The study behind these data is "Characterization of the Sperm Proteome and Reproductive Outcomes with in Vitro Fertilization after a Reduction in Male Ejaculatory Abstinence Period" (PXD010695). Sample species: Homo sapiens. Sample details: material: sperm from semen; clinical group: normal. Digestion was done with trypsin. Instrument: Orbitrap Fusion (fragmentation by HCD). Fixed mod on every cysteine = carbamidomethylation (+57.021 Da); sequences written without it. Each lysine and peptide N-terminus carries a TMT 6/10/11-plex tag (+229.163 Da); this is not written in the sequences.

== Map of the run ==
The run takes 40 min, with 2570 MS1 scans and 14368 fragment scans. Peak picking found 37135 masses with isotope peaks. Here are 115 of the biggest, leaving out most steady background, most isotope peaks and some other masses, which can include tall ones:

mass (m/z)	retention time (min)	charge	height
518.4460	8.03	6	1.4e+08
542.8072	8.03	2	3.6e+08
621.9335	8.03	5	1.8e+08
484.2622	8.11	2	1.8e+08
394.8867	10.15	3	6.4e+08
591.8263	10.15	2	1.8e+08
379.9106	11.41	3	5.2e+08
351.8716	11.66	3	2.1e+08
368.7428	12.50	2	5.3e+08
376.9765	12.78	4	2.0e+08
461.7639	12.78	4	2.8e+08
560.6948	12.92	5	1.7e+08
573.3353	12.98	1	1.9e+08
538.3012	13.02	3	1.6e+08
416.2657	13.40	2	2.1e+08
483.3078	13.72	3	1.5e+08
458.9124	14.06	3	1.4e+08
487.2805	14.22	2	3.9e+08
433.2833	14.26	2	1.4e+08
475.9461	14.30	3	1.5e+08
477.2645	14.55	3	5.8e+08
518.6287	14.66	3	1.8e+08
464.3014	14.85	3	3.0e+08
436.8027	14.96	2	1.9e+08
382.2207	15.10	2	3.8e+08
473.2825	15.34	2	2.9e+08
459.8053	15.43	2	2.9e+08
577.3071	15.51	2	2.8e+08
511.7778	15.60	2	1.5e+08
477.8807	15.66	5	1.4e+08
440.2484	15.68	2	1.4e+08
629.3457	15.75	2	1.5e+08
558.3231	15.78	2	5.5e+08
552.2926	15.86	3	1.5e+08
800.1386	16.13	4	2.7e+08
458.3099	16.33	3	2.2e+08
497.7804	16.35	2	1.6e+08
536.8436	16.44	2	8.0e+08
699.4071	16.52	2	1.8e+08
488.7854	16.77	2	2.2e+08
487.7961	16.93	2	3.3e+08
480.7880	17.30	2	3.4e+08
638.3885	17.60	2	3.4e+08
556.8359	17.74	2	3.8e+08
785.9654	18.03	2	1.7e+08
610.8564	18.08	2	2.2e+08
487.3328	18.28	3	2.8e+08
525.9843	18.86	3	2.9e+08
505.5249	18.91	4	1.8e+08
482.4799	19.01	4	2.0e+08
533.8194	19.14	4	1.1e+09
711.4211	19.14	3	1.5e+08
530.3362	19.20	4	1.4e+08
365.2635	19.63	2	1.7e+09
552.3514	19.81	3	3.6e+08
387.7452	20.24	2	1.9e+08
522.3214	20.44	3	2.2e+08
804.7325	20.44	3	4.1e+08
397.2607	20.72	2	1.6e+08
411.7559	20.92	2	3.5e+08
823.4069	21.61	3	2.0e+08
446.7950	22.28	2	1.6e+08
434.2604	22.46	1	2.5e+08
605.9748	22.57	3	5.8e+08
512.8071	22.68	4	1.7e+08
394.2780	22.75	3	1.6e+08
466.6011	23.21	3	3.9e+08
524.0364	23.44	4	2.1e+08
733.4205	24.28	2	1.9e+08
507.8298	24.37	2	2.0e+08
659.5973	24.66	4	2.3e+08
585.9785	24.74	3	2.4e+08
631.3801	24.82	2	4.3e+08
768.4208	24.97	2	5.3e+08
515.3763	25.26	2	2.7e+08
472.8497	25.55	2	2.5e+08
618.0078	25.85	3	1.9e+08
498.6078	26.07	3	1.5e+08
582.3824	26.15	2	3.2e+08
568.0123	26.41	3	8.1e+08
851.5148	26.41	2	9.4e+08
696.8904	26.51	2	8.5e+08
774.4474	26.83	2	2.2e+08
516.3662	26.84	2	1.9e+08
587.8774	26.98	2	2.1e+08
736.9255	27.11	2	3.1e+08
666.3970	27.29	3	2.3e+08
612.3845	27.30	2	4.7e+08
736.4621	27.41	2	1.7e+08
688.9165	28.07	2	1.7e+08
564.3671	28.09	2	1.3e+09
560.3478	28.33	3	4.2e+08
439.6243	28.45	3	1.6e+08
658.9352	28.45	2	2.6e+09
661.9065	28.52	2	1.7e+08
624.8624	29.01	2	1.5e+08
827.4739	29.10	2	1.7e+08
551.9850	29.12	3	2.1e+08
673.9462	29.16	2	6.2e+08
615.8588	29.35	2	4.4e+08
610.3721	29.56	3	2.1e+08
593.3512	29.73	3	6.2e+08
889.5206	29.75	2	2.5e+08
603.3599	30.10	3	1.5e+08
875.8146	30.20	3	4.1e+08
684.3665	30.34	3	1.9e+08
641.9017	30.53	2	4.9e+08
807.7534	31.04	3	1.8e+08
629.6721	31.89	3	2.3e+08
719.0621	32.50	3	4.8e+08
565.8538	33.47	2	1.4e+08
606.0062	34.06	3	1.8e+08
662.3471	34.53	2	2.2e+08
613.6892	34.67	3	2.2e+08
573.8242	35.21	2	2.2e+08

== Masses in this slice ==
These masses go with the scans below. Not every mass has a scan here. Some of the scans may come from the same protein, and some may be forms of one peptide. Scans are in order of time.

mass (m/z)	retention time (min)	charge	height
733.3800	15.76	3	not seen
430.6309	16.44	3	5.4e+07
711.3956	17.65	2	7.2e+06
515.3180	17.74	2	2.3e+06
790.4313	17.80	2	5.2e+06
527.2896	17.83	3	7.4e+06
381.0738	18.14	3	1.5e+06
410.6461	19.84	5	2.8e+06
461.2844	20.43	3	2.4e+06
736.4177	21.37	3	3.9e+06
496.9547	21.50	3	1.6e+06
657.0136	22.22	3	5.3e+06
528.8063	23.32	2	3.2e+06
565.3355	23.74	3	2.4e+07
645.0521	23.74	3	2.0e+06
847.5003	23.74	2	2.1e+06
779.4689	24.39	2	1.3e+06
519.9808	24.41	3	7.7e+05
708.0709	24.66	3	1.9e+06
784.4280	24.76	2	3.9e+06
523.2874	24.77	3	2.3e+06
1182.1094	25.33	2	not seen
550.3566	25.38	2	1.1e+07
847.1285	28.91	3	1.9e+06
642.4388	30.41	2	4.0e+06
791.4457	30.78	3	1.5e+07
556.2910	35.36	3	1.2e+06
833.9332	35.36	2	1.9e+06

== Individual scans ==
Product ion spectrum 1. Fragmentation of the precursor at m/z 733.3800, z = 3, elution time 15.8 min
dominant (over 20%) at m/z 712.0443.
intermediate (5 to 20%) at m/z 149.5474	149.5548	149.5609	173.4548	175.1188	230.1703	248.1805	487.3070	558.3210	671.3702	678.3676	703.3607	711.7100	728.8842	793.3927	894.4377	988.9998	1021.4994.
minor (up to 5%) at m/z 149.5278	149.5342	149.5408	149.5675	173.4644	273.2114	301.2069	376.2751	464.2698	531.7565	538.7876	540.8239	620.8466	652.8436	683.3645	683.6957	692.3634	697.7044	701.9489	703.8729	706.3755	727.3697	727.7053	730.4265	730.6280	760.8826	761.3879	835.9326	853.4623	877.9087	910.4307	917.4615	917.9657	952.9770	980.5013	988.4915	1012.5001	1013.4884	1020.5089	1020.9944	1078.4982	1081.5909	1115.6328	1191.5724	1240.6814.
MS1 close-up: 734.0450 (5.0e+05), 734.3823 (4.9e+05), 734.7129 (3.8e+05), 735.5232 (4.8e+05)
Call: AYVDDTPAEQM[+15.9949]KAER 0.99
Source protein: Bifunctional glutamate/proline--tRNA ligase (EPRS1, P07814)
Identified fragments:
  175.1188 y1
  230.1703 intact tag
  273.2114 a1
  301.2069 b1
  464.2698 b2
  620.8466 y9-CH4SO++
  652.8436 y9++
  678.3676 b4
  712.0443 precursor-CH4SO+++
  727.3697 precursor-H2O+++
  727.7053 precursor-NH3+++
  728.8842 y11-CH4SO++
  760.8826 y11++
  761.3879 y11++ 13C
  793.3927 b5
  894.4377 b6
  1012.5001 b14++
  1191.5724 b9
  1240.6814 y9-CH4SO

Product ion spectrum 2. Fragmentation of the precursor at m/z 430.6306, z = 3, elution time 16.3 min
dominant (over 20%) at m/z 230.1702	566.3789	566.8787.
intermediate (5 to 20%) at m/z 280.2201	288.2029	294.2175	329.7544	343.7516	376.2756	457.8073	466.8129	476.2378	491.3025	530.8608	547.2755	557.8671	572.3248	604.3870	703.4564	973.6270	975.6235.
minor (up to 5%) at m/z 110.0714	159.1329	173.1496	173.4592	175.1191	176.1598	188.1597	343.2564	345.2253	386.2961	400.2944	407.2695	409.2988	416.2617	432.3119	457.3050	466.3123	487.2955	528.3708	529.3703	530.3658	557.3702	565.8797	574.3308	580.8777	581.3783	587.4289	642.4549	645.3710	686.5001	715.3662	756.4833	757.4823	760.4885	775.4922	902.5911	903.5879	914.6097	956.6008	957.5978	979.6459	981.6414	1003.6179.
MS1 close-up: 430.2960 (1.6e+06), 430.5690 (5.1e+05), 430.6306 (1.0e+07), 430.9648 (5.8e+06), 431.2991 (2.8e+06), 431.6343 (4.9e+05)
Call: unassigned

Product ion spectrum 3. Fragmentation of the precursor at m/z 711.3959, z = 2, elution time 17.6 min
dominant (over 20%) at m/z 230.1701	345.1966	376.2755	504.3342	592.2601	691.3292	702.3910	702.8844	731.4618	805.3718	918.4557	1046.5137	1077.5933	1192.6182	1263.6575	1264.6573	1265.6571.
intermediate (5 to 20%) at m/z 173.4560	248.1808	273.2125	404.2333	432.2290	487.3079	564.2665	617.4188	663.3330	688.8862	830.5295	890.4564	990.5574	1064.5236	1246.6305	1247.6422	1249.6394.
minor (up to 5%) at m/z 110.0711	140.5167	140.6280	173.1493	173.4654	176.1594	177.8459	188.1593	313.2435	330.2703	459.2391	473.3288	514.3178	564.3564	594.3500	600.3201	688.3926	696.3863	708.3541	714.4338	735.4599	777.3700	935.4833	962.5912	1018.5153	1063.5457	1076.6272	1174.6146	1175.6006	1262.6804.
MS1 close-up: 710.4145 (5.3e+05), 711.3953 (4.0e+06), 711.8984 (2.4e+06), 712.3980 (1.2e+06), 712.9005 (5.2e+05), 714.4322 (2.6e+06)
Call: DSCVNIQK 0.99
Source protein: Dynein axonemal heavy chain 7 (DNAH7, Q8WXX0)
Identified fragments:
  230.1701 intact tag
  345.1966 b1
  376.2755 y1
  404.2333 a2
  432.2290 b2
  487.3079 y2-NH3
  504.3342 y2
  564.2665 a3
  592.2601 b3
  617.4188 y3
  663.3330 a4
  691.3292 b4
  702.3910 precursor-H2O++
  702.8844 precursor-NH3++
  714.4338 y4-NH3
  731.4618 y4
  805.3718 b5
  830.5295 y5
  890.4564 a6
  918.4557 b6
  990.5574 y6
  1018.5153 a7
  1046.5137 b7
  1077.5933 y7

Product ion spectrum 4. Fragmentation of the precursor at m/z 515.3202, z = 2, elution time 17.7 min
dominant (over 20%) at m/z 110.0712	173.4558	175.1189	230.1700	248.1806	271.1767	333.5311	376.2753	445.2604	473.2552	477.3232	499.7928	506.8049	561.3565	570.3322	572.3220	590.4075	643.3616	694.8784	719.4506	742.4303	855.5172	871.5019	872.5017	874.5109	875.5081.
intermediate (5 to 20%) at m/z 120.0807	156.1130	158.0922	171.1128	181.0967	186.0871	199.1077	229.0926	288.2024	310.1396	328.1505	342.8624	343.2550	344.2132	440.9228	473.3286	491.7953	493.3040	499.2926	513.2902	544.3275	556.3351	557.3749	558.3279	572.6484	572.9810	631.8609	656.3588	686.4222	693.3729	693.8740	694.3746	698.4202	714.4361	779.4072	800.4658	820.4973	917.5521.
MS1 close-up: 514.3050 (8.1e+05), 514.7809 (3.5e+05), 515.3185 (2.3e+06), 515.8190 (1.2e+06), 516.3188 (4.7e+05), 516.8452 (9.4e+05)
Call: NEVAVLR 0.90
Source protein: RAF proto-oncogene serine/threonine-protein kinase (RAF1, P04049)
Identified fragments:
  158.0922 y1-NH3
  175.1189 y1
  230.1700 intact tag
  271.1767 y2-NH3
  288.2024 y2
  344.2132 b1
  445.2604 a2
  473.2552 b2
  506.8049 precursor-NH3++
  544.3275 a3
  557.3749 y5
  572.3220 b3
  643.3616 b4
  686.4222 y6
  714.4361 a5
  742.4303 b5
  855.5172 b6

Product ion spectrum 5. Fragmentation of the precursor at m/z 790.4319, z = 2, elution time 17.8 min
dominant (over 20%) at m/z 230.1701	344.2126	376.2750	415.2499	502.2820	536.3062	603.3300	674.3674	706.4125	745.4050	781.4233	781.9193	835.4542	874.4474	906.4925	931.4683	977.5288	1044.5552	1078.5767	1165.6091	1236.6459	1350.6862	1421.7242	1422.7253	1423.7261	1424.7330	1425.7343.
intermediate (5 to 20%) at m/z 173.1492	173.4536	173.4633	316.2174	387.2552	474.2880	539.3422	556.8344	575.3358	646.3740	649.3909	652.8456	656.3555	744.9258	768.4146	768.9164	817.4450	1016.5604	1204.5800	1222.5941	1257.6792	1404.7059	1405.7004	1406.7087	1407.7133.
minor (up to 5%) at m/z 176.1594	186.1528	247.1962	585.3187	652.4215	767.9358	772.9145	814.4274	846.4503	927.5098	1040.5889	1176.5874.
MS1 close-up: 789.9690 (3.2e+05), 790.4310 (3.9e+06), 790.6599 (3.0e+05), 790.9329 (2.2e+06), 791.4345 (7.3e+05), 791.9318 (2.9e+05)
Call: NASTAAEGLCK 0.99
Source protein: Dynein axonemal heavy chain 7 (DNAH7, Q8WXX0)
Identified fragments:
  230.1701 intact tag
  316.2174 a1
  344.2126 b1
  376.2750 y1
  387.2552 a2
  415.2499 b2
  474.2880 a3
  502.2820 b3
  536.3062 y2
  575.3358 a4
  585.3187 b4-H2O
  603.3300 b4
  646.3740 a5
  649.3909 y3
  656.3555 b5-H2O
  674.3674 b5
  706.4125 y4
  745.4050 b6
  781.4233 precursor-H2O++
  781.9193 precursor-NH3++
  817.4450 y5-H2O
  835.4542 y5
  846.4503 a7
  874.4474 b7
  906.4925 y6
  931.4683 b8
  977.5288 y7
  1016.5604 a9
  1044.5552 b9
  1078.5767 y8
  1165.6091 y9
  1176.5874 a10
  1204.5800 b10
  1236.6459 y10

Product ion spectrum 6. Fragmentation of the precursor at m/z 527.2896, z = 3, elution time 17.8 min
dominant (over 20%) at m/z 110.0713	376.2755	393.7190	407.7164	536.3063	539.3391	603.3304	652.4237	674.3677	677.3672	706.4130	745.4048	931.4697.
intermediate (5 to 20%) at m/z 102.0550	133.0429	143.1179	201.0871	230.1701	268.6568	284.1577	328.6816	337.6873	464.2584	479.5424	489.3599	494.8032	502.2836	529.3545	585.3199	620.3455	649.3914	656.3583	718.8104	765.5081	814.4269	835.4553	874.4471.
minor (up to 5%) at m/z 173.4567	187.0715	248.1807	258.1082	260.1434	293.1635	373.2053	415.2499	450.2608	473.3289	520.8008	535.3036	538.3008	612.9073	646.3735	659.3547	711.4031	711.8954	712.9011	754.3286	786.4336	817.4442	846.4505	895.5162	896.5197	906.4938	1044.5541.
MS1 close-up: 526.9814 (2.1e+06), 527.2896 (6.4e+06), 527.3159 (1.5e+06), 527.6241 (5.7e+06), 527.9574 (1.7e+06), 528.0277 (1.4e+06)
The same neutral mass as scan 5, in a different charge state and at about the same time. The peaks in common include that scan's b8, b9, y1, y2, y3, y4, y5 and y6.
Call: NASTAAEGLCK 0.99
Source protein: Dynein axonemal heavy chain 7 (DNAH7, Q8WXX0)
Identified fragments:
  102.0550 E immonium
  133.0429 C(cam) immonium
  187.0715 internal EG
  201.0871 internal AE
  230.1701 intact tag
  258.1082 internal AEG
  260.1434 y2-NH3++
  268.6568 y2++
  376.2755 y1
  415.2499 b2
  502.2836 b3
  536.3063 y2
  585.3199 b4-H2O
  603.3304 b4
  646.3735 a5
  649.3914 y3
  656.3583 b5-H2O
  674.3677 b5
  706.4130 y4
  745.4048 b6
  817.4442 y5-H2O
  835.4553 y5
  846.4505 a7
  874.4471 b7
  906.4938 y6
  931.4697 b8
  1044.5541 b9

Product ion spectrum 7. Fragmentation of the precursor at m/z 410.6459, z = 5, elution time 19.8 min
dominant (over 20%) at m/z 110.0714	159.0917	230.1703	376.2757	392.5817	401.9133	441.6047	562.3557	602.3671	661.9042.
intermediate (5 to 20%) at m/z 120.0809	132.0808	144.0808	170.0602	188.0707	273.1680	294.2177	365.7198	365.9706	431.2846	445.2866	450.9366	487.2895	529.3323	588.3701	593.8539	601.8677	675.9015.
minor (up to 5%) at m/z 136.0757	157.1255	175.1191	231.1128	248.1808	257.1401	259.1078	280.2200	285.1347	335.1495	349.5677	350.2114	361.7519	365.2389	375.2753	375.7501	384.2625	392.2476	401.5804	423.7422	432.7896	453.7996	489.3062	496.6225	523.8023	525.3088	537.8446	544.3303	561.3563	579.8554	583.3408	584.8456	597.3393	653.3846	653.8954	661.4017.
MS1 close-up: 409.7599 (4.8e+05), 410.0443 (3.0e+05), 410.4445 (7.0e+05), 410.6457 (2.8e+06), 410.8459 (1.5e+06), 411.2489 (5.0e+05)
Call: KYRPAEFHWK 0.99
Source protein: Calsyntenin-1 (CLSTN1, O94985)
Identified fragments:
  110.0714 H immonium
  120.0809 F immonium
  136.0757 Y immonium
  159.0917 W immonium
  230.1703 intact tag
  257.1401 internal FH-CO
  273.1680 y2-NH3++
  285.1347 internal FH
  294.2177 b1++
  350.2114 y3++
  375.7501 b2++
  376.2757 y1
  401.9133 b6+++
  423.7422 y4++
  445.2866 b3-NH3++
  450.9366 b7+++
  453.7996 b3++
  496.6225 b8+++
  529.3323 b5-NH3++
  537.8446 b5++
  562.3557 y2
  593.8539 b6-NH3++
  602.3671 b6++
  675.9015 b7++

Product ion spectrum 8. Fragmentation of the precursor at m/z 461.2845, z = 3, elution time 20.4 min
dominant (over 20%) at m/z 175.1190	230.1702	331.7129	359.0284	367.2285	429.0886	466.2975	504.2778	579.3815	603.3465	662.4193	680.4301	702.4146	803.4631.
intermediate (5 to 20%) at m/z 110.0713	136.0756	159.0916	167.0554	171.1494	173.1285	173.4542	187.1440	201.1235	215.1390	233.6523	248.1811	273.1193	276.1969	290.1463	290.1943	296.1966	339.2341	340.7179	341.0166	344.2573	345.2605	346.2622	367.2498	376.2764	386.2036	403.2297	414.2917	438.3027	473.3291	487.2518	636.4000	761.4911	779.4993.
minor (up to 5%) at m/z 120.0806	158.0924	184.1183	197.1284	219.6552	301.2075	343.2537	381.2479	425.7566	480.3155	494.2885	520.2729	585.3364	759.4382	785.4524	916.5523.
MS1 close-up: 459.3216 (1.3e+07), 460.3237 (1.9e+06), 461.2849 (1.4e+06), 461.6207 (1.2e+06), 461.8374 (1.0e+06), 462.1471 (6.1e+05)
Call: HVLTVVTIDR 0.99
Source protein: Dynein axonemal heavy chain 7 (DNAH7, Q8WXX0)
Identified fragments:
  110.0713 H immonium
  158.0924 y1-NH3
  173.1285 internal TV-CO
  175.1190 y1
  184.1183 b1++
  187.1440 internal LT-CO
  197.1284 internal LT-H2O
  201.1235 internal TV
  215.1390 internal LT
  230.1702 intact tag
  233.6523 b2++
  273.1193 y2-NH3
  290.1463 y2
  290.1943 b3++
  331.7129 b4-H2O++
  339.2341 a1
  340.7179 b4++
  367.2285 b1
  381.2479 b5-H2O++
  386.2036 y3-NH3
  403.2297 y3
  438.3027 a2
  466.2975 b2
  487.2518 y4-NH3
  504.2778 y4
  579.3815 b3
  585.3364 y5-H2O
  603.3465 y5
  662.4193 b4-H2O
  680.4301 b4
  702.4146 y6
  761.4911 b5-H2O
  779.4993 b5
  785.4524 y7-H2O
  803.4631 y7
  916.5523 y8

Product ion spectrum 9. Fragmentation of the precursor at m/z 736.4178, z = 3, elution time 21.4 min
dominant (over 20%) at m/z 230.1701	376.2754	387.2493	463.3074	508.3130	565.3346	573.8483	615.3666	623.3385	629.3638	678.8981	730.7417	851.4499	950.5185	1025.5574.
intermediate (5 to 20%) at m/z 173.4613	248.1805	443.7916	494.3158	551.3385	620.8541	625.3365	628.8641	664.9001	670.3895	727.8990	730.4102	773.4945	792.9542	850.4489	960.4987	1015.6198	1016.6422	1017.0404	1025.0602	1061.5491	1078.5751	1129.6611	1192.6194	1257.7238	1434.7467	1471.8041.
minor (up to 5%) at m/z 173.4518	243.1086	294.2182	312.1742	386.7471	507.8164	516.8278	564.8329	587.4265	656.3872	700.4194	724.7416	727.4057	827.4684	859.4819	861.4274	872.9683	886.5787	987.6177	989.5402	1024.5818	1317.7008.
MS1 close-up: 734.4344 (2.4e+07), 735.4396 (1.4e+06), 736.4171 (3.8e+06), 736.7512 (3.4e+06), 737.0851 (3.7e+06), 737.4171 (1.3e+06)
Call: KADLENQVDLCSK 0.99
Source protein: Dynein axonemal heavy chain 7 (DNAH7, Q8WXX0)
Identified fragments:
  230.1701 intact tag
  243.1086 internal NQ
  294.2182 b1++
  312.1742 y3++
  376.2754 y1
  387.2493 b3++
  443.7916 b4++
  463.3074 y2
  508.3130 b5++
  565.3346 b6++
  587.4265 b1
  620.8541 b7-NH3++
  623.3385 y3
  629.3638 b7++
  670.3895 b8-NH3++
  678.8981 b8++
  727.4057 b9-H2O++
  727.8990 b9-NH3++
  730.4102 precursor-H2O+++
  730.7417 precursor-NH3+++
  773.4945 b3
  792.9542 b10++
  851.4499 y5
  872.9683 b11++
  886.5787 b4
  950.5185 y6
  987.6177 a5
  1015.6198 b5
  1061.5491 y7-NH3
  1078.5751 y7
  1129.6611 b6
  1192.6194 y8
  1257.7238 b7
  1434.7467 y10
  1471.8041 b9

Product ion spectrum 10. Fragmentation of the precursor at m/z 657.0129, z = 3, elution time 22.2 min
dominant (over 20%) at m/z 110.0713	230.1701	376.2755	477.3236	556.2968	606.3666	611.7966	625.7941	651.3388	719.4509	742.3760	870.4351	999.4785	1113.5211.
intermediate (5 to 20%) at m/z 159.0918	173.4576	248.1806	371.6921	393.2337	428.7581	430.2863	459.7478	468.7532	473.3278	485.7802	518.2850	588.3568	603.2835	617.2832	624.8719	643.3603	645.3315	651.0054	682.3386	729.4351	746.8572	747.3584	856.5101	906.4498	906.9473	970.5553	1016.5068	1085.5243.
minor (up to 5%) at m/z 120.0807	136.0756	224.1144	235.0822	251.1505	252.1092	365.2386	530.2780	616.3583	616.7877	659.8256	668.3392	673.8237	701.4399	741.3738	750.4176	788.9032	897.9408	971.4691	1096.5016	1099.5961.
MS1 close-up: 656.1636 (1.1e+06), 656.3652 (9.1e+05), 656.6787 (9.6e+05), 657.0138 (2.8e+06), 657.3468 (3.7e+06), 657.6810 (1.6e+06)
Call: YYWQENHLETK 0.99
Source protein: Dynein axonemal heavy chain 7 (DNAH7, Q8WXX0)
Identified fragments:
  110.0713 H immonium
  136.0756 Y immonium
  159.0918 W immonium
  224.1144 internal NH-CO
  230.1701 intact tag
  251.1505 internal HL
  252.1092 internal NH
  365.2386 a1
  376.2755 y1
  393.2337 b1
  428.7581 y5++
  477.3236 y2
  485.7802 y6++
  556.2968 b2
  588.3568 y3-H2O
  606.3666 y3
  616.7877 b7-H2O++
  617.2832 b7-NH3++
  625.7941 b7++
  651.0054 precursor-H2O+++
  651.3388 precursor-NH3+++
  673.8237 b8-NH3++
  682.3386 b8++
  701.4399 y4-H2O
  719.4509 y4
  742.3760 b3
  746.8572 b9++
  747.3584 b9++ 13C
  788.9032 y10++
  856.5101 y5
  870.4351 b4
  970.5553 y6
  999.4785 b5
  1085.5243 a6
  1096.5016 b6-NH3
  1099.5961 y7
  1113.5211 b6

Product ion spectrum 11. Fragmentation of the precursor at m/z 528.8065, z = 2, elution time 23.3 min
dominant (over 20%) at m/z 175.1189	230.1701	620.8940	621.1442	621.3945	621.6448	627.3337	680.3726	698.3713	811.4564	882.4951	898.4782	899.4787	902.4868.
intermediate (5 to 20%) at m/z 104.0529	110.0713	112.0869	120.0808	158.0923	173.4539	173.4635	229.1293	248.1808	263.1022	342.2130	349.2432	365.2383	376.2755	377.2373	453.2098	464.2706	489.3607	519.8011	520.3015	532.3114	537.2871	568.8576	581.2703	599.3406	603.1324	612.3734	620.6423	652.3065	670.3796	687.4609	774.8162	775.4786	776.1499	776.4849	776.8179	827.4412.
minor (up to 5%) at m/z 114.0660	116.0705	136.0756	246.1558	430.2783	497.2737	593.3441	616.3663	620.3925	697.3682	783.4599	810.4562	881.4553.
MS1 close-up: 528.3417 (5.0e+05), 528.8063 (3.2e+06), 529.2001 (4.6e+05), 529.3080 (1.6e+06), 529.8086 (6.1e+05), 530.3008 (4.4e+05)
Call: FSYALAR 0.99
Source protein: E3 ubiquitin-protein ligase RNF31 (RNF31, Q96EP0)
Identified fragments:
  112.0869 R-NH3 immonium
  120.0808 F immonium
  136.0756 Y immonium
  158.0923 y1-NH3
  175.1189 y1
  229.1293 y2-NH3
  230.1701 intact tag
  246.1558 y2
  342.2130 y3-NH3
  349.2432 a1
  377.2373 b1
  430.2783 y4
  464.2706 b2
  519.8011 precursor-H2O++
  520.3015 precursor-H2O++ 13C
  593.3441 y5
  599.3406 a3
  627.3337 b3
  670.3796 a4
  680.3726 y6
  698.3713 b4
  783.4599 a5
  811.4564 b5
  882.4951 b6

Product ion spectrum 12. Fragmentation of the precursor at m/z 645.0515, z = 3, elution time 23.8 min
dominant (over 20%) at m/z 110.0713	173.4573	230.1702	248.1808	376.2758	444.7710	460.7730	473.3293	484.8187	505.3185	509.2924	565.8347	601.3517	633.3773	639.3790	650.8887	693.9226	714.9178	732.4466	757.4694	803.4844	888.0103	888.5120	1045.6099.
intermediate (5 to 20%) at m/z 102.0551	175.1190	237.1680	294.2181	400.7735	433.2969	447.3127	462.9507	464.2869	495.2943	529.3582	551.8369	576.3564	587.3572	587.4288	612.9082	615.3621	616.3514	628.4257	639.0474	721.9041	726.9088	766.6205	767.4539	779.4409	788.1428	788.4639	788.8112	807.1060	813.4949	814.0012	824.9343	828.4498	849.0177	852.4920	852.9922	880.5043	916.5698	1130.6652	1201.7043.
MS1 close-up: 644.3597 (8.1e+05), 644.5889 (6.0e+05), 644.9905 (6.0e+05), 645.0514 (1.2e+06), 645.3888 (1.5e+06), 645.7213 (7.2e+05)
Call: KWDELAVQEK 0.99
Source protein: Cilia- and flagella-associated protein 157 (CFAP157, Q5JU67)
Identified fragments:
  102.0551 E immonium
  230.1702 intact tag
  294.2181 b1++
  376.2758 y1
  444.7710 b3++
  505.3185 y2
  509.2924 b4++
  565.8347 b5++
  587.4288 b1
  601.3517 b6++
  615.3621 y3-H2O
  616.3514 y3-NH3
  633.3773 y3
  639.0474 precursor-H2O+++
  639.3790 precursor-NH3+++
  650.8887 b7++
  714.9178 b8++
  732.4466 y4
  779.4409 b9++
  803.4844 y5
  916.5698 y6
  1045.6099 y7
  1130.6652 b5
  1201.7043 b6

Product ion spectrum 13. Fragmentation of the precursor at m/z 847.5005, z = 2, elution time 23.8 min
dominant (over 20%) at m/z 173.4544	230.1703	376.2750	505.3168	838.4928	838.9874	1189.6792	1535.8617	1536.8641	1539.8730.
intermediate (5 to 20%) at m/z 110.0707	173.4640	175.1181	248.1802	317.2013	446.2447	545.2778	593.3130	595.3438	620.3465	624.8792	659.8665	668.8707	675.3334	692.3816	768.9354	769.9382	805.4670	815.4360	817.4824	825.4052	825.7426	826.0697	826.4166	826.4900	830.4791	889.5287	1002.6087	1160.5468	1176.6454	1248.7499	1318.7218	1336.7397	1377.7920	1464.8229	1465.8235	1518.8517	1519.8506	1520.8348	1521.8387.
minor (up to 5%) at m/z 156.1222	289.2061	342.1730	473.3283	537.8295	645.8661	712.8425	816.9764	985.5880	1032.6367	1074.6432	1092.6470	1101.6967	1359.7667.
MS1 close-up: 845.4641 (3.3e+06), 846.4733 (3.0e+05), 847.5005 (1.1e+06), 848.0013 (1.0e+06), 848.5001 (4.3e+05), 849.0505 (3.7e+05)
Call: SEFVILRDEK 0.99
Source protein: Tyrosine--tRNA ligase, cytoplasmic (YARS1, P54577)
Identified fragments:
  230.1703 intact tag
  289.2061 a1
  317.2013 b1
  376.2750 y1
  446.2447 b2
  505.3168 y2
  537.8295 b7++
  593.3130 b3
  595.3438 b8++
  620.3465 y3
  624.8792 y8++
  659.8665 b9++
  692.3816 b4
  805.4670 b5
  838.4928 precursor-H2O++
  838.9874 precursor-NH3++
  889.5287 y5
  985.5880 y6-NH3
  1002.6087 y6
  1074.6432 b7
  1189.6792 b8
  1248.7499 y8
  1318.7218 b9
  1377.7920 y9

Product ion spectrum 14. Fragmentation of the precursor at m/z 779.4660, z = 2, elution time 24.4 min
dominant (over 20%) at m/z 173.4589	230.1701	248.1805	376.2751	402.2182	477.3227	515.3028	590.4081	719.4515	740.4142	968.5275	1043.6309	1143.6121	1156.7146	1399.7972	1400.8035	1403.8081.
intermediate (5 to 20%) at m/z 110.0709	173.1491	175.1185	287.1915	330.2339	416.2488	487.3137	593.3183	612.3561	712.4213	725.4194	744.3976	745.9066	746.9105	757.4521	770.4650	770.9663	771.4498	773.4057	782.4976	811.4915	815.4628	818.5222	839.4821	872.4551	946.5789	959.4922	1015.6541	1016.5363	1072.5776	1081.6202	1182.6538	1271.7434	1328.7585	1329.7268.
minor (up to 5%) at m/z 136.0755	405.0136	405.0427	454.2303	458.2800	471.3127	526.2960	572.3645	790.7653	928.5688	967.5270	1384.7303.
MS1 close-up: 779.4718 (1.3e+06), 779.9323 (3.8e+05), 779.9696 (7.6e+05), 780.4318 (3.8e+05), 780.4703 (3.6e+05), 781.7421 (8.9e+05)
Call: GDLPQVEITK 0.99
Source protein: Rho guanine nucleotide exchange factor 16 (ARHGEF16, Q5VV41)
Identified fragments:
  230.1701 intact tag
  287.1915 b1
  376.2751 y1
  402.2182 b2
  454.2303 internal DLPQ
  477.3227 y2
  515.3028 b3
  590.4081 y3
  612.3561 b4
  712.4213 a5
  719.4515 y4
  740.4142 b5
  770.4650 precursor-H2O++
  770.9663 precursor-H2O++ 13C
  811.4915 a6
  818.5222 y5
  839.4821 b6
  928.5688 y6-H2O
  946.5789 y6
  968.5275 b7
  1043.6309 y7
  1156.7146 y8
  1182.6538 b9
  1271.7434 y9

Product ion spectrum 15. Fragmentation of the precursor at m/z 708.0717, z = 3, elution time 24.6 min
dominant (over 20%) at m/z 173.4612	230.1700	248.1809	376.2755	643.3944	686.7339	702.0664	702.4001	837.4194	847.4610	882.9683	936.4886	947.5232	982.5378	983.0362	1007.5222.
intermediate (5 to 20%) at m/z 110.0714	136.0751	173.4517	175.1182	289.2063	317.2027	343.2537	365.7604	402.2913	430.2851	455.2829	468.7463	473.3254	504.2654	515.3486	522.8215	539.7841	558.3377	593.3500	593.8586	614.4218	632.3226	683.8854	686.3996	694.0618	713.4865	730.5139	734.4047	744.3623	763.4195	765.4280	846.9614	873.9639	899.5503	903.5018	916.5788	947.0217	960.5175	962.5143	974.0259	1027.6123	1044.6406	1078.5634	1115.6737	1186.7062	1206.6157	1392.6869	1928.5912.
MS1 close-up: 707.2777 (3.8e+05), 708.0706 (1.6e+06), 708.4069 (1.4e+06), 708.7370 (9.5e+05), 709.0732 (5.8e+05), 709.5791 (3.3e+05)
Call: SLYDEVAAQGEVVRK 0.99
Source protein: Bifunctional glutamate/proline--tRNA ligase (EPRS1, P07814)
Identified fragments:
  136.0751 Y immonium
  230.1700 intact tag
  289.2063 a1
  317.2027 b1
  365.7604 y4++
  376.2755 y1
  402.2913 a2
  430.2851 b2
  515.3486 y2-NH3
  522.8215 y7++
  558.3377 y8++
  593.3500 b3
  593.8586 y9++
  614.4218 y3-NH3
  643.3944 y10++
  702.0664 precursor-H2O+++
  702.4001 precursor-NH3+++
  713.4865 y4-NH3
  730.5139 y4
  765.4280 y12++
  837.4194 b5
  846.9614 y13++
  847.4610 y13++ 13C
  873.9639 b14++
  899.5503 y6-NH3
  903.5018 y14++
  916.5788 y6
  936.4886 b6
  1007.5222 b7
  1027.6123 y7-NH3
  1044.6406 y7
  1078.5634 b8
  1115.6737 y8
  1186.7062 y9
  1206.6157 b9
  1392.6869 b11

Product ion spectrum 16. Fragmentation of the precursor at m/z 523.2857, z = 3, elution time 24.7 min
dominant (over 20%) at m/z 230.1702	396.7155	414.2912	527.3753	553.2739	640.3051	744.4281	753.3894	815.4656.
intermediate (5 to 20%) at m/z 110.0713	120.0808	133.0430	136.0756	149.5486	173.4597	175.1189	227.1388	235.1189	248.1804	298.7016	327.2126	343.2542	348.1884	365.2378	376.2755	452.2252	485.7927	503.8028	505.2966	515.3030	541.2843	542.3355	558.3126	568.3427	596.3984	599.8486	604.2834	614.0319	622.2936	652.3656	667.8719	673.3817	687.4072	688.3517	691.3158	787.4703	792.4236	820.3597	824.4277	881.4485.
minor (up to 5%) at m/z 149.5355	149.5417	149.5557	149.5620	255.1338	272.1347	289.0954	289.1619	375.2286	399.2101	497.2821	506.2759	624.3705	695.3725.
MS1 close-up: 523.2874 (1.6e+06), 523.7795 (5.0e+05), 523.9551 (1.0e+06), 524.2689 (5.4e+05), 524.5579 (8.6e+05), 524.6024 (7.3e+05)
Call: IAICGAISTYNR 0.99
Source protein: Prostaglandin reductase 1 (PTGR1, Q14914)
Identified fragments:
  133.0430 C(cam) immonium
  136.0756 Y immonium
  175.1189 y1
  230.1702 intact tag
  272.1347 y2-NH3
  289.0954 internal CGA
  289.1619 y2
  343.2542 b1
  414.2912 b2
  452.2252 y3
  527.3753 b3
  553.2739 y4
  622.2936 y5-H2O
  640.3051 y5
  687.4072 b4
  744.4281 b5
  753.3894 y6
  787.4703 a6
  815.4656 b6
  824.4277 y7
  881.4485 y8

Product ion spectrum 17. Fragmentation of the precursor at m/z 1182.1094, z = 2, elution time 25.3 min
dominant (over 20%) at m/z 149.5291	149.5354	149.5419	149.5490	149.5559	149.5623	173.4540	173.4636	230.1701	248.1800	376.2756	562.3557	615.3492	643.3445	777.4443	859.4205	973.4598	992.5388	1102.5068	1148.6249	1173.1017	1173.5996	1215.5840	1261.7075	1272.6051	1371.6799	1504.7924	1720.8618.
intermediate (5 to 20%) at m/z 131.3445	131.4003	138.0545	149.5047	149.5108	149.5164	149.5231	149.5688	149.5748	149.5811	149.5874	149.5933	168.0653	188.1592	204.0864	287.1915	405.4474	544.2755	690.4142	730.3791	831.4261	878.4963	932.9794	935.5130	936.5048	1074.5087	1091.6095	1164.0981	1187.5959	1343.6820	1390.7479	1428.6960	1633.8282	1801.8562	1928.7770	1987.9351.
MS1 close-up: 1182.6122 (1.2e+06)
Call: GPCVSENELGVGGTSQWK 0.99
Source protein: Protein transport protein Sec23B (SEC23B, Q15437)
Identified fragments:
  230.1701 intact tag
  287.1915 b1
  376.2756 y1
  544.2755 b3
  562.3557 y2
  615.3492 a4
  643.3445 b4
  690.4142 y3
  730.3791 b5
  777.4443 y4
  831.4261 a6
  859.4205 b6
  878.4963 y5
  935.5130 y6
  973.4598 b7
  992.5388 y7
  1074.5087 a8
  1091.6095 y8
  1102.5068 b8
  1148.6249 y9
  1173.1017 precursor-H2O++
  1173.5996 precursor-NH3++
  1187.5959 a9
  1215.5840 b9
  1261.7075 y10
  1272.6051 b10
  1343.6820 a11
  1371.6799 b11
  1390.7479 y11
  1428.6960 b12
  1504.7924 y12
  1633.8282 y13
  1720.8618 y14
  1801.8562 b16
  1987.9351 b17

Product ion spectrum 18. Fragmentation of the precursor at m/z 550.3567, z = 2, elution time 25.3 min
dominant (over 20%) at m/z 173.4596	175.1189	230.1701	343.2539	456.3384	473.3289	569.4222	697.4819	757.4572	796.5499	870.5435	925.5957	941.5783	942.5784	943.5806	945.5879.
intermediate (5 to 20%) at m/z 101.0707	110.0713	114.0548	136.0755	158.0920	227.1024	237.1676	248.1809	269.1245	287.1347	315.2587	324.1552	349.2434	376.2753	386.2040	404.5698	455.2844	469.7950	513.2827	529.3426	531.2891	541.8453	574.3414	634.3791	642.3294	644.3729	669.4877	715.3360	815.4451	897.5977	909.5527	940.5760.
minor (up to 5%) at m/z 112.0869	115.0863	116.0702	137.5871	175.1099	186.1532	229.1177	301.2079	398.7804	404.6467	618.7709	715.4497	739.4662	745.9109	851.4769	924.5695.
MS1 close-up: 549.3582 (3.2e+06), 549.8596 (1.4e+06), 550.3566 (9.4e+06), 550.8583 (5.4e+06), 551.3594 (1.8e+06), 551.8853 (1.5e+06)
Call: LLIQVER 0.99
Source protein: Intermembrane lipid transfer protein VPS13A (VPS13A, Q96RL7)
Identified fragments:
  101.0707 Q immonium
  112.0869 R-NH3 immonium
  158.0920 y1-NH3
  175.1189 y1
  229.1177 internal VE
  230.1701 intact tag
  287.1347 y2-NH3
  315.2587 a1
  343.2539 b1
  386.2040 y3-NH3
  456.3384 b2
  513.2827 y4-H2O
  531.2891 y4
  541.8453 precursor-NH3++
  569.4222 b3
  644.3729 y5
  669.4877 a4
  697.4819 b4
  757.4572 y6
  796.5499 b5
  897.5977 a6
  925.5957 b6

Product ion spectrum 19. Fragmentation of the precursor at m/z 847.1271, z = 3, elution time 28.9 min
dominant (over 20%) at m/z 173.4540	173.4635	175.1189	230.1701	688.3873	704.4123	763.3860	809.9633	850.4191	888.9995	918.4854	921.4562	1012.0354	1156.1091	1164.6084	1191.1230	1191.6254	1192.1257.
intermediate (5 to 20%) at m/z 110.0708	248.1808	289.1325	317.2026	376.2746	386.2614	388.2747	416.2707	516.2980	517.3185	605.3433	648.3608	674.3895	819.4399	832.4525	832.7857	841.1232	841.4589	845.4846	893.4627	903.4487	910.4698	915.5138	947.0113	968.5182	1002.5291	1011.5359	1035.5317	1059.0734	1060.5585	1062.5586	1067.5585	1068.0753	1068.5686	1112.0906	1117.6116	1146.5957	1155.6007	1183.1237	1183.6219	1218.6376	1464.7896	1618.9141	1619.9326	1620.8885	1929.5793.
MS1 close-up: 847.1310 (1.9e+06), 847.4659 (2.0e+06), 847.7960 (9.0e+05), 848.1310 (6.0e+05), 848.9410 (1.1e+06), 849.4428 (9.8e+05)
Call: SVTMDSAPKPFTDVSIVMR 0.99
Source protein: Intermembrane lipid transfer protein VPS13A (VPS13A, Q96RL7)
Identified fragments:
  175.1189 y1
  230.1701 intact tag
  289.1325 y2-NH3
  317.2026 b1
  388.2747 a2
  416.2707 b2
  517.3185 b3
  605.3433 y5
  648.3608 b4
  688.3873 b9++
  704.4123 y6
  763.3860 b5
  809.9633 y12++
  819.4399 y7
  841.1232 precursor-H2O+++
  841.4589 precursor-NH3+++
  845.4846 y13++
  850.4191 b6
  888.9995 y14++
  893.4627 a7
  903.4487 b7-H2O
  915.5138 internal PKPFTD
  918.4854 b13++
  921.4562 b7
  1002.5291 b15-H2O++
  1011.5359 b15++
  1012.0354 y16++
  1059.0734 b16-H2O++
  1062.5586 y17++
  1067.5585 y9
  1068.0753 b16++
  1068.5686 b16++ 13C
  1112.0906 y18++
  1117.6116 b17++
  1146.5957 y10-H2O
  1164.6084 y10
  1183.1237 b18++
  1183.6219 b18++ 13C
  1618.9141 y12

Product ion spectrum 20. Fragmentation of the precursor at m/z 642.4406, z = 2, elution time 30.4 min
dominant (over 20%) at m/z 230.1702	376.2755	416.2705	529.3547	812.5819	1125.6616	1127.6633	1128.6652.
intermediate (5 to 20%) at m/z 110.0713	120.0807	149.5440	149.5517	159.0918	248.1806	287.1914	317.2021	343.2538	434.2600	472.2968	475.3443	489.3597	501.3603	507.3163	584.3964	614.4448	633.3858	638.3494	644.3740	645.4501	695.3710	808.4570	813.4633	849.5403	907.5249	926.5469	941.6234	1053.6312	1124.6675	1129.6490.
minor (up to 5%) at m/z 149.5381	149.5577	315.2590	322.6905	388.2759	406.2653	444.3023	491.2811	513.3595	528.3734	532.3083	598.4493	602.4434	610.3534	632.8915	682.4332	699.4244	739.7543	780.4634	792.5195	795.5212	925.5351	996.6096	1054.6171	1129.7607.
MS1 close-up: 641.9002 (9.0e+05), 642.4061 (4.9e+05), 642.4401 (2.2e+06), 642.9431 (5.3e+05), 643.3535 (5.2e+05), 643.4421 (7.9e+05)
Call: IEPILLK 0.30; alternatively LEPILLK 0.30; alternatively LEPLLLK 0.30
Source protein: Dynein axonemal heavy chain 7 (DNAH7, Q8WXX0) (or a close relative)
Identified fragments under the best match:
  230.1702 intact tag
  315.2590 a1
  343.2538 b1
  376.2755 y1
  444.3023 a2
  472.2968 b2
  489.3597 y2
  602.4434 y3
  682.4332 b4
  795.5212 b5
  812.5819 y5
  941.6234 y6
Likely co-fragmented peptide: GFGFGLVK [z=2] - b2 434.2600, y2 475.3443, b3 491.2811, b4 638.3494, y4 645.4501, b5 695.3710, y5 792.5195, b6 808.4570, y6 849.5403, b7 907.5249, y7 996.6096

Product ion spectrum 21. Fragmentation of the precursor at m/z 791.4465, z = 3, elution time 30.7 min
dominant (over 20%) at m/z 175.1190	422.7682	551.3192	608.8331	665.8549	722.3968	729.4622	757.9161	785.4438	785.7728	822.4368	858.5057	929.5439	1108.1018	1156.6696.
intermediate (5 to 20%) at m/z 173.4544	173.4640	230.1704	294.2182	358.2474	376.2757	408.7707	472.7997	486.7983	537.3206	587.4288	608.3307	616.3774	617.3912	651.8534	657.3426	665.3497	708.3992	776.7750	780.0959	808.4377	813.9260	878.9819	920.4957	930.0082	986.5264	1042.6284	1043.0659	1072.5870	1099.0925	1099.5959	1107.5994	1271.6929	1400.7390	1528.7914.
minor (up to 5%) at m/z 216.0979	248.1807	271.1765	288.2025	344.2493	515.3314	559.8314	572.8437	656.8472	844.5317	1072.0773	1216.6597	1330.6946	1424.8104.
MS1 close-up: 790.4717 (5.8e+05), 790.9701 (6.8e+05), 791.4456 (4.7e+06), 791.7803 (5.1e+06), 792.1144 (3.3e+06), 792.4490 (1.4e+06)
Call: KQEQEDNLAEITNLLR 0.99
Source protein: RIB43A-like with coiled-coils protein 2 (RIBC2, Q9H4K1)
Identified fragments:
  175.1190 y1
  216.0979 internal TN
  230.1704 intact tag
  271.1765 y2-NH3
  288.2025 y2
  294.2182 b1++
  358.2474 b2++
  422.7682 b3++
  486.7983 b4++
  515.3314 y4
  551.3192 b5++
  587.4288 b1
  608.8331 b6++
  616.3774 y5
  656.8472 b7-H2O++
  657.3426 b7-NH3++
  665.8549 b7++
  722.3968 b8++
  729.4622 y6
  757.9161 b9++
  785.4438 precursor-H2O+++
  785.7728 precursor-NH3+++
  813.9260 b10-NH3++
  822.4368 b10++
  844.5317 b3
  858.5057 y7
  878.9819 b11++
  920.4957 b12-H2O++
  929.5439 y8
  986.5264 b13++
  1042.6284 y9
  1043.0659 b14++
  1156.6696 y10
  1216.6597 b6
  1271.6929 y11
  1330.6946 b7
  1400.7390 y12
  1528.7914 y13

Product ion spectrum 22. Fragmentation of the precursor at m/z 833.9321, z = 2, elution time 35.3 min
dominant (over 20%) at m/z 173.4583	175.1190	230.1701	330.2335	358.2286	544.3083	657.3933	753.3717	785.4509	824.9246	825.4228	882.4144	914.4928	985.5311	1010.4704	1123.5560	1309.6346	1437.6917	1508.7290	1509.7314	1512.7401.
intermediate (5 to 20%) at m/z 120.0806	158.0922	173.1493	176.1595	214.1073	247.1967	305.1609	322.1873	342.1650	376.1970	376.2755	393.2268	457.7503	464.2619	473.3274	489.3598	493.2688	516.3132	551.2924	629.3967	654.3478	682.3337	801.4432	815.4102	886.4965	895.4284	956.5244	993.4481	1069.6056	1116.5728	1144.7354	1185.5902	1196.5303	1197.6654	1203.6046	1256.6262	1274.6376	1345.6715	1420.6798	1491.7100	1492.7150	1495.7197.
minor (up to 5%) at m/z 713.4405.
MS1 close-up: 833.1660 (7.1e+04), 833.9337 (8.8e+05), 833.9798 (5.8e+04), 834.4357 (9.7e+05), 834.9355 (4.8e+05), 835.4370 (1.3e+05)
Call: QWLQEAMSAAFR 0.99
Source protein: Hsp70-binding protein 1 (HSPBP1, Q9NZL4)
Identified fragments:
  120.0806 F immonium
  158.0922 y1-NH3
  175.1190 y1
  230.1701 intact tag
  305.1609 y2-NH3
  322.1873 y2
  330.2335 a1
  358.2286 b1
  376.1970 y3-NH3
  393.2268 y3
  464.2619 y4
  516.3132 a2
  544.3083 b2
  551.2924 y5
  629.3967 a3
  657.3933 b3
  682.3337 y6
  753.3717 y7
  785.4509 b4
  824.9246 precursor-H2O++
  825.4228 precursor-NH3++
  882.4144 y8
  886.4965 a5
  914.4928 b5
  985.5311 b6
  993.4481 y9-NH3
  1010.4704 y9
  1116.5728 b7
  1123.5560 y10
  1185.5902 b8-H2O
  1203.6046 b8
  1256.6262 b9-H2O
  1274.6376 b9
  1309.6346 y11
  1345.6715 b10

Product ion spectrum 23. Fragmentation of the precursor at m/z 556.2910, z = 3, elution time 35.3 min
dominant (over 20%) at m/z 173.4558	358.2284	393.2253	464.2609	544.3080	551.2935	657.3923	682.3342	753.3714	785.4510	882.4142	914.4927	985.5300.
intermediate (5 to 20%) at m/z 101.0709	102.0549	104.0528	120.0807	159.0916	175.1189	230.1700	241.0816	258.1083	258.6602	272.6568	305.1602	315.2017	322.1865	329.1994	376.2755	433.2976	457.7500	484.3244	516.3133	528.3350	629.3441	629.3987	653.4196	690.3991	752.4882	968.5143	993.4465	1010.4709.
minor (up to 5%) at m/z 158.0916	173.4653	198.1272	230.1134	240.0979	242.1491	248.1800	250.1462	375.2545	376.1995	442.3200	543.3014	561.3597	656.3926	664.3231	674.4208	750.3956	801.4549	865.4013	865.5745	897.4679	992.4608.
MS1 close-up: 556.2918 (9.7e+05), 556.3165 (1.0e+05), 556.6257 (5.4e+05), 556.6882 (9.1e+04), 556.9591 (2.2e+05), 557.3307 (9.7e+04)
The same neutral mass as scan 22, at another charge and at about the same time. The peaks in common include that scan's y2, y3, y4, y5, y6, y7, y8 and y9.
Call: QWLQEAMSAAFR 0.99
Source protein: Hsp70-binding protein 1 (HSPBP1, Q9NZL4)
Identified fragments:
  101.0709 Q immonium
  102.0549 E immonium
  104.0528 M immonium
  120.0807 F immonium
  158.0916 y1-NH3
  159.0916 W immonium
  175.1189 y1
  230.1134 internal SAA
  230.1700 intact tag
  240.0979 internal QE-H2O
  242.1491 internal LQ
  258.1083 internal QE
  305.1602 y2-NH3
  322.1865 y2
  358.2284 b1
  376.1995 y3-NH3
  393.2253 y3
  464.2609 y4
  516.3133 a2
  544.3080 b2
  551.2935 y5
  629.3987 a3
  657.3923 b3
  664.3231 y6-H2O
  682.3342 y6
  753.3714 y7
  785.4510 b4
  882.4142 y8
  897.4679 b5-NH3
  914.4927 b5
  985.5300 b6
  992.4608 y9-H2O
  993.4465 y9-NH3
  1010.4709 y9

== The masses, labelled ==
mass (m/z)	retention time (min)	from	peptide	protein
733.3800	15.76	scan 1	AYVDDTPAEQM[+15.9949]KAER	EPRS1
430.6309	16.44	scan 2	unlabelled	-
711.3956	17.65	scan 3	DSCVNIQK	DNAH7
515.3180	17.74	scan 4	NEVAVLR	RAF1
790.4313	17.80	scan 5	NASTAAEGLCK	DNAH7
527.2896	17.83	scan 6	NASTAAEGLCK	DNAH7
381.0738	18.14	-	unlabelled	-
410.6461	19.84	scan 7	KYRPAEFHWK	CLSTN1
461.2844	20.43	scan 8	HVLTVVTIDR	DNAH7
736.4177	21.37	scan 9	KADLENQVDLCSK	DNAH7
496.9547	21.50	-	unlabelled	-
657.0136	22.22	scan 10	YYWQENHLETK	DNAH7
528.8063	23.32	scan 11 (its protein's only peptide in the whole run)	FSYALAR	RNF31 (rests on one peptide)
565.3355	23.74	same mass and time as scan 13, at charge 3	SEFVILRDEK	YARS1
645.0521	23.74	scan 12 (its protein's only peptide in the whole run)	KWDELAVQEK	CFAP157 (rests on one peptide)
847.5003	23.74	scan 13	SEFVILRDEK	YARS1
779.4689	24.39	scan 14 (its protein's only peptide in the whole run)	GDLPQVEITK	ARHGEF16 (rests on one peptide)
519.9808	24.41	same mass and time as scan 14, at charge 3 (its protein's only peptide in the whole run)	GDLPQVEITK	ARHGEF16 (rests on one peptide)
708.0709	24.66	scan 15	SLYDEVAAQGEVVRK	EPRS1
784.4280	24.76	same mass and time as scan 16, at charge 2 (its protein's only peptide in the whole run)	IAICGAISTYNR	PTGR1 (rests on one peptide)
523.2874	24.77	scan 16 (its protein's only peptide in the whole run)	IAICGAISTYNR	PTGR1 (rests on one peptide)
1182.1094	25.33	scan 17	GPCVSENELGVGGTSQWK	SEC23B
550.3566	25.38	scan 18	LLIQVER	VPS13A
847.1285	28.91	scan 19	SVTMDSAPKPFTDVSIVMR	VPS13A
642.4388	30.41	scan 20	IEPILLK (I or L uncertain)	DNAH7 (or a close relative)
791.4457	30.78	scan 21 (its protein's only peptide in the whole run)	KQEQEDNLAEITNLLR	RIBC2 (rests on one peptide)
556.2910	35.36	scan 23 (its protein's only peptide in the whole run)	QWLQEAMSAAFR	HSPBP1 (rests on one peptide)
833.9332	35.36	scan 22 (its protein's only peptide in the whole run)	QWLQEAMSAAFR	HSPBP1 (rests on one peptide)

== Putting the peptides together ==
- Scans 1 and 15: 2 peptides of Bifunctional glutamate/proline--tRNA ligase (EPRS1, P07814). These scans cover residues 289-303 and 825-839 of its 1512 residues.
- Scans 3, 5, 6, 8, 9, 10 and 20: 6 peptides of Dynein axonemal heavy chain 7 (DNAH7, Q8WXX0). These scans cover residues 1029-1038, 1272-1282, 2785-2795, 2859-2871, 3047-3053 and 3801-3808 of its 4024 residues. 1 of the peptides could also come from a close relative.
- Scans 18 and 19: 2 peptides of Intermembrane lipid transfer protein VPS13A (VPS13A, Q96RL7). These scans cover residues 2355-2361 and 2673-2691 of its 3174 residues.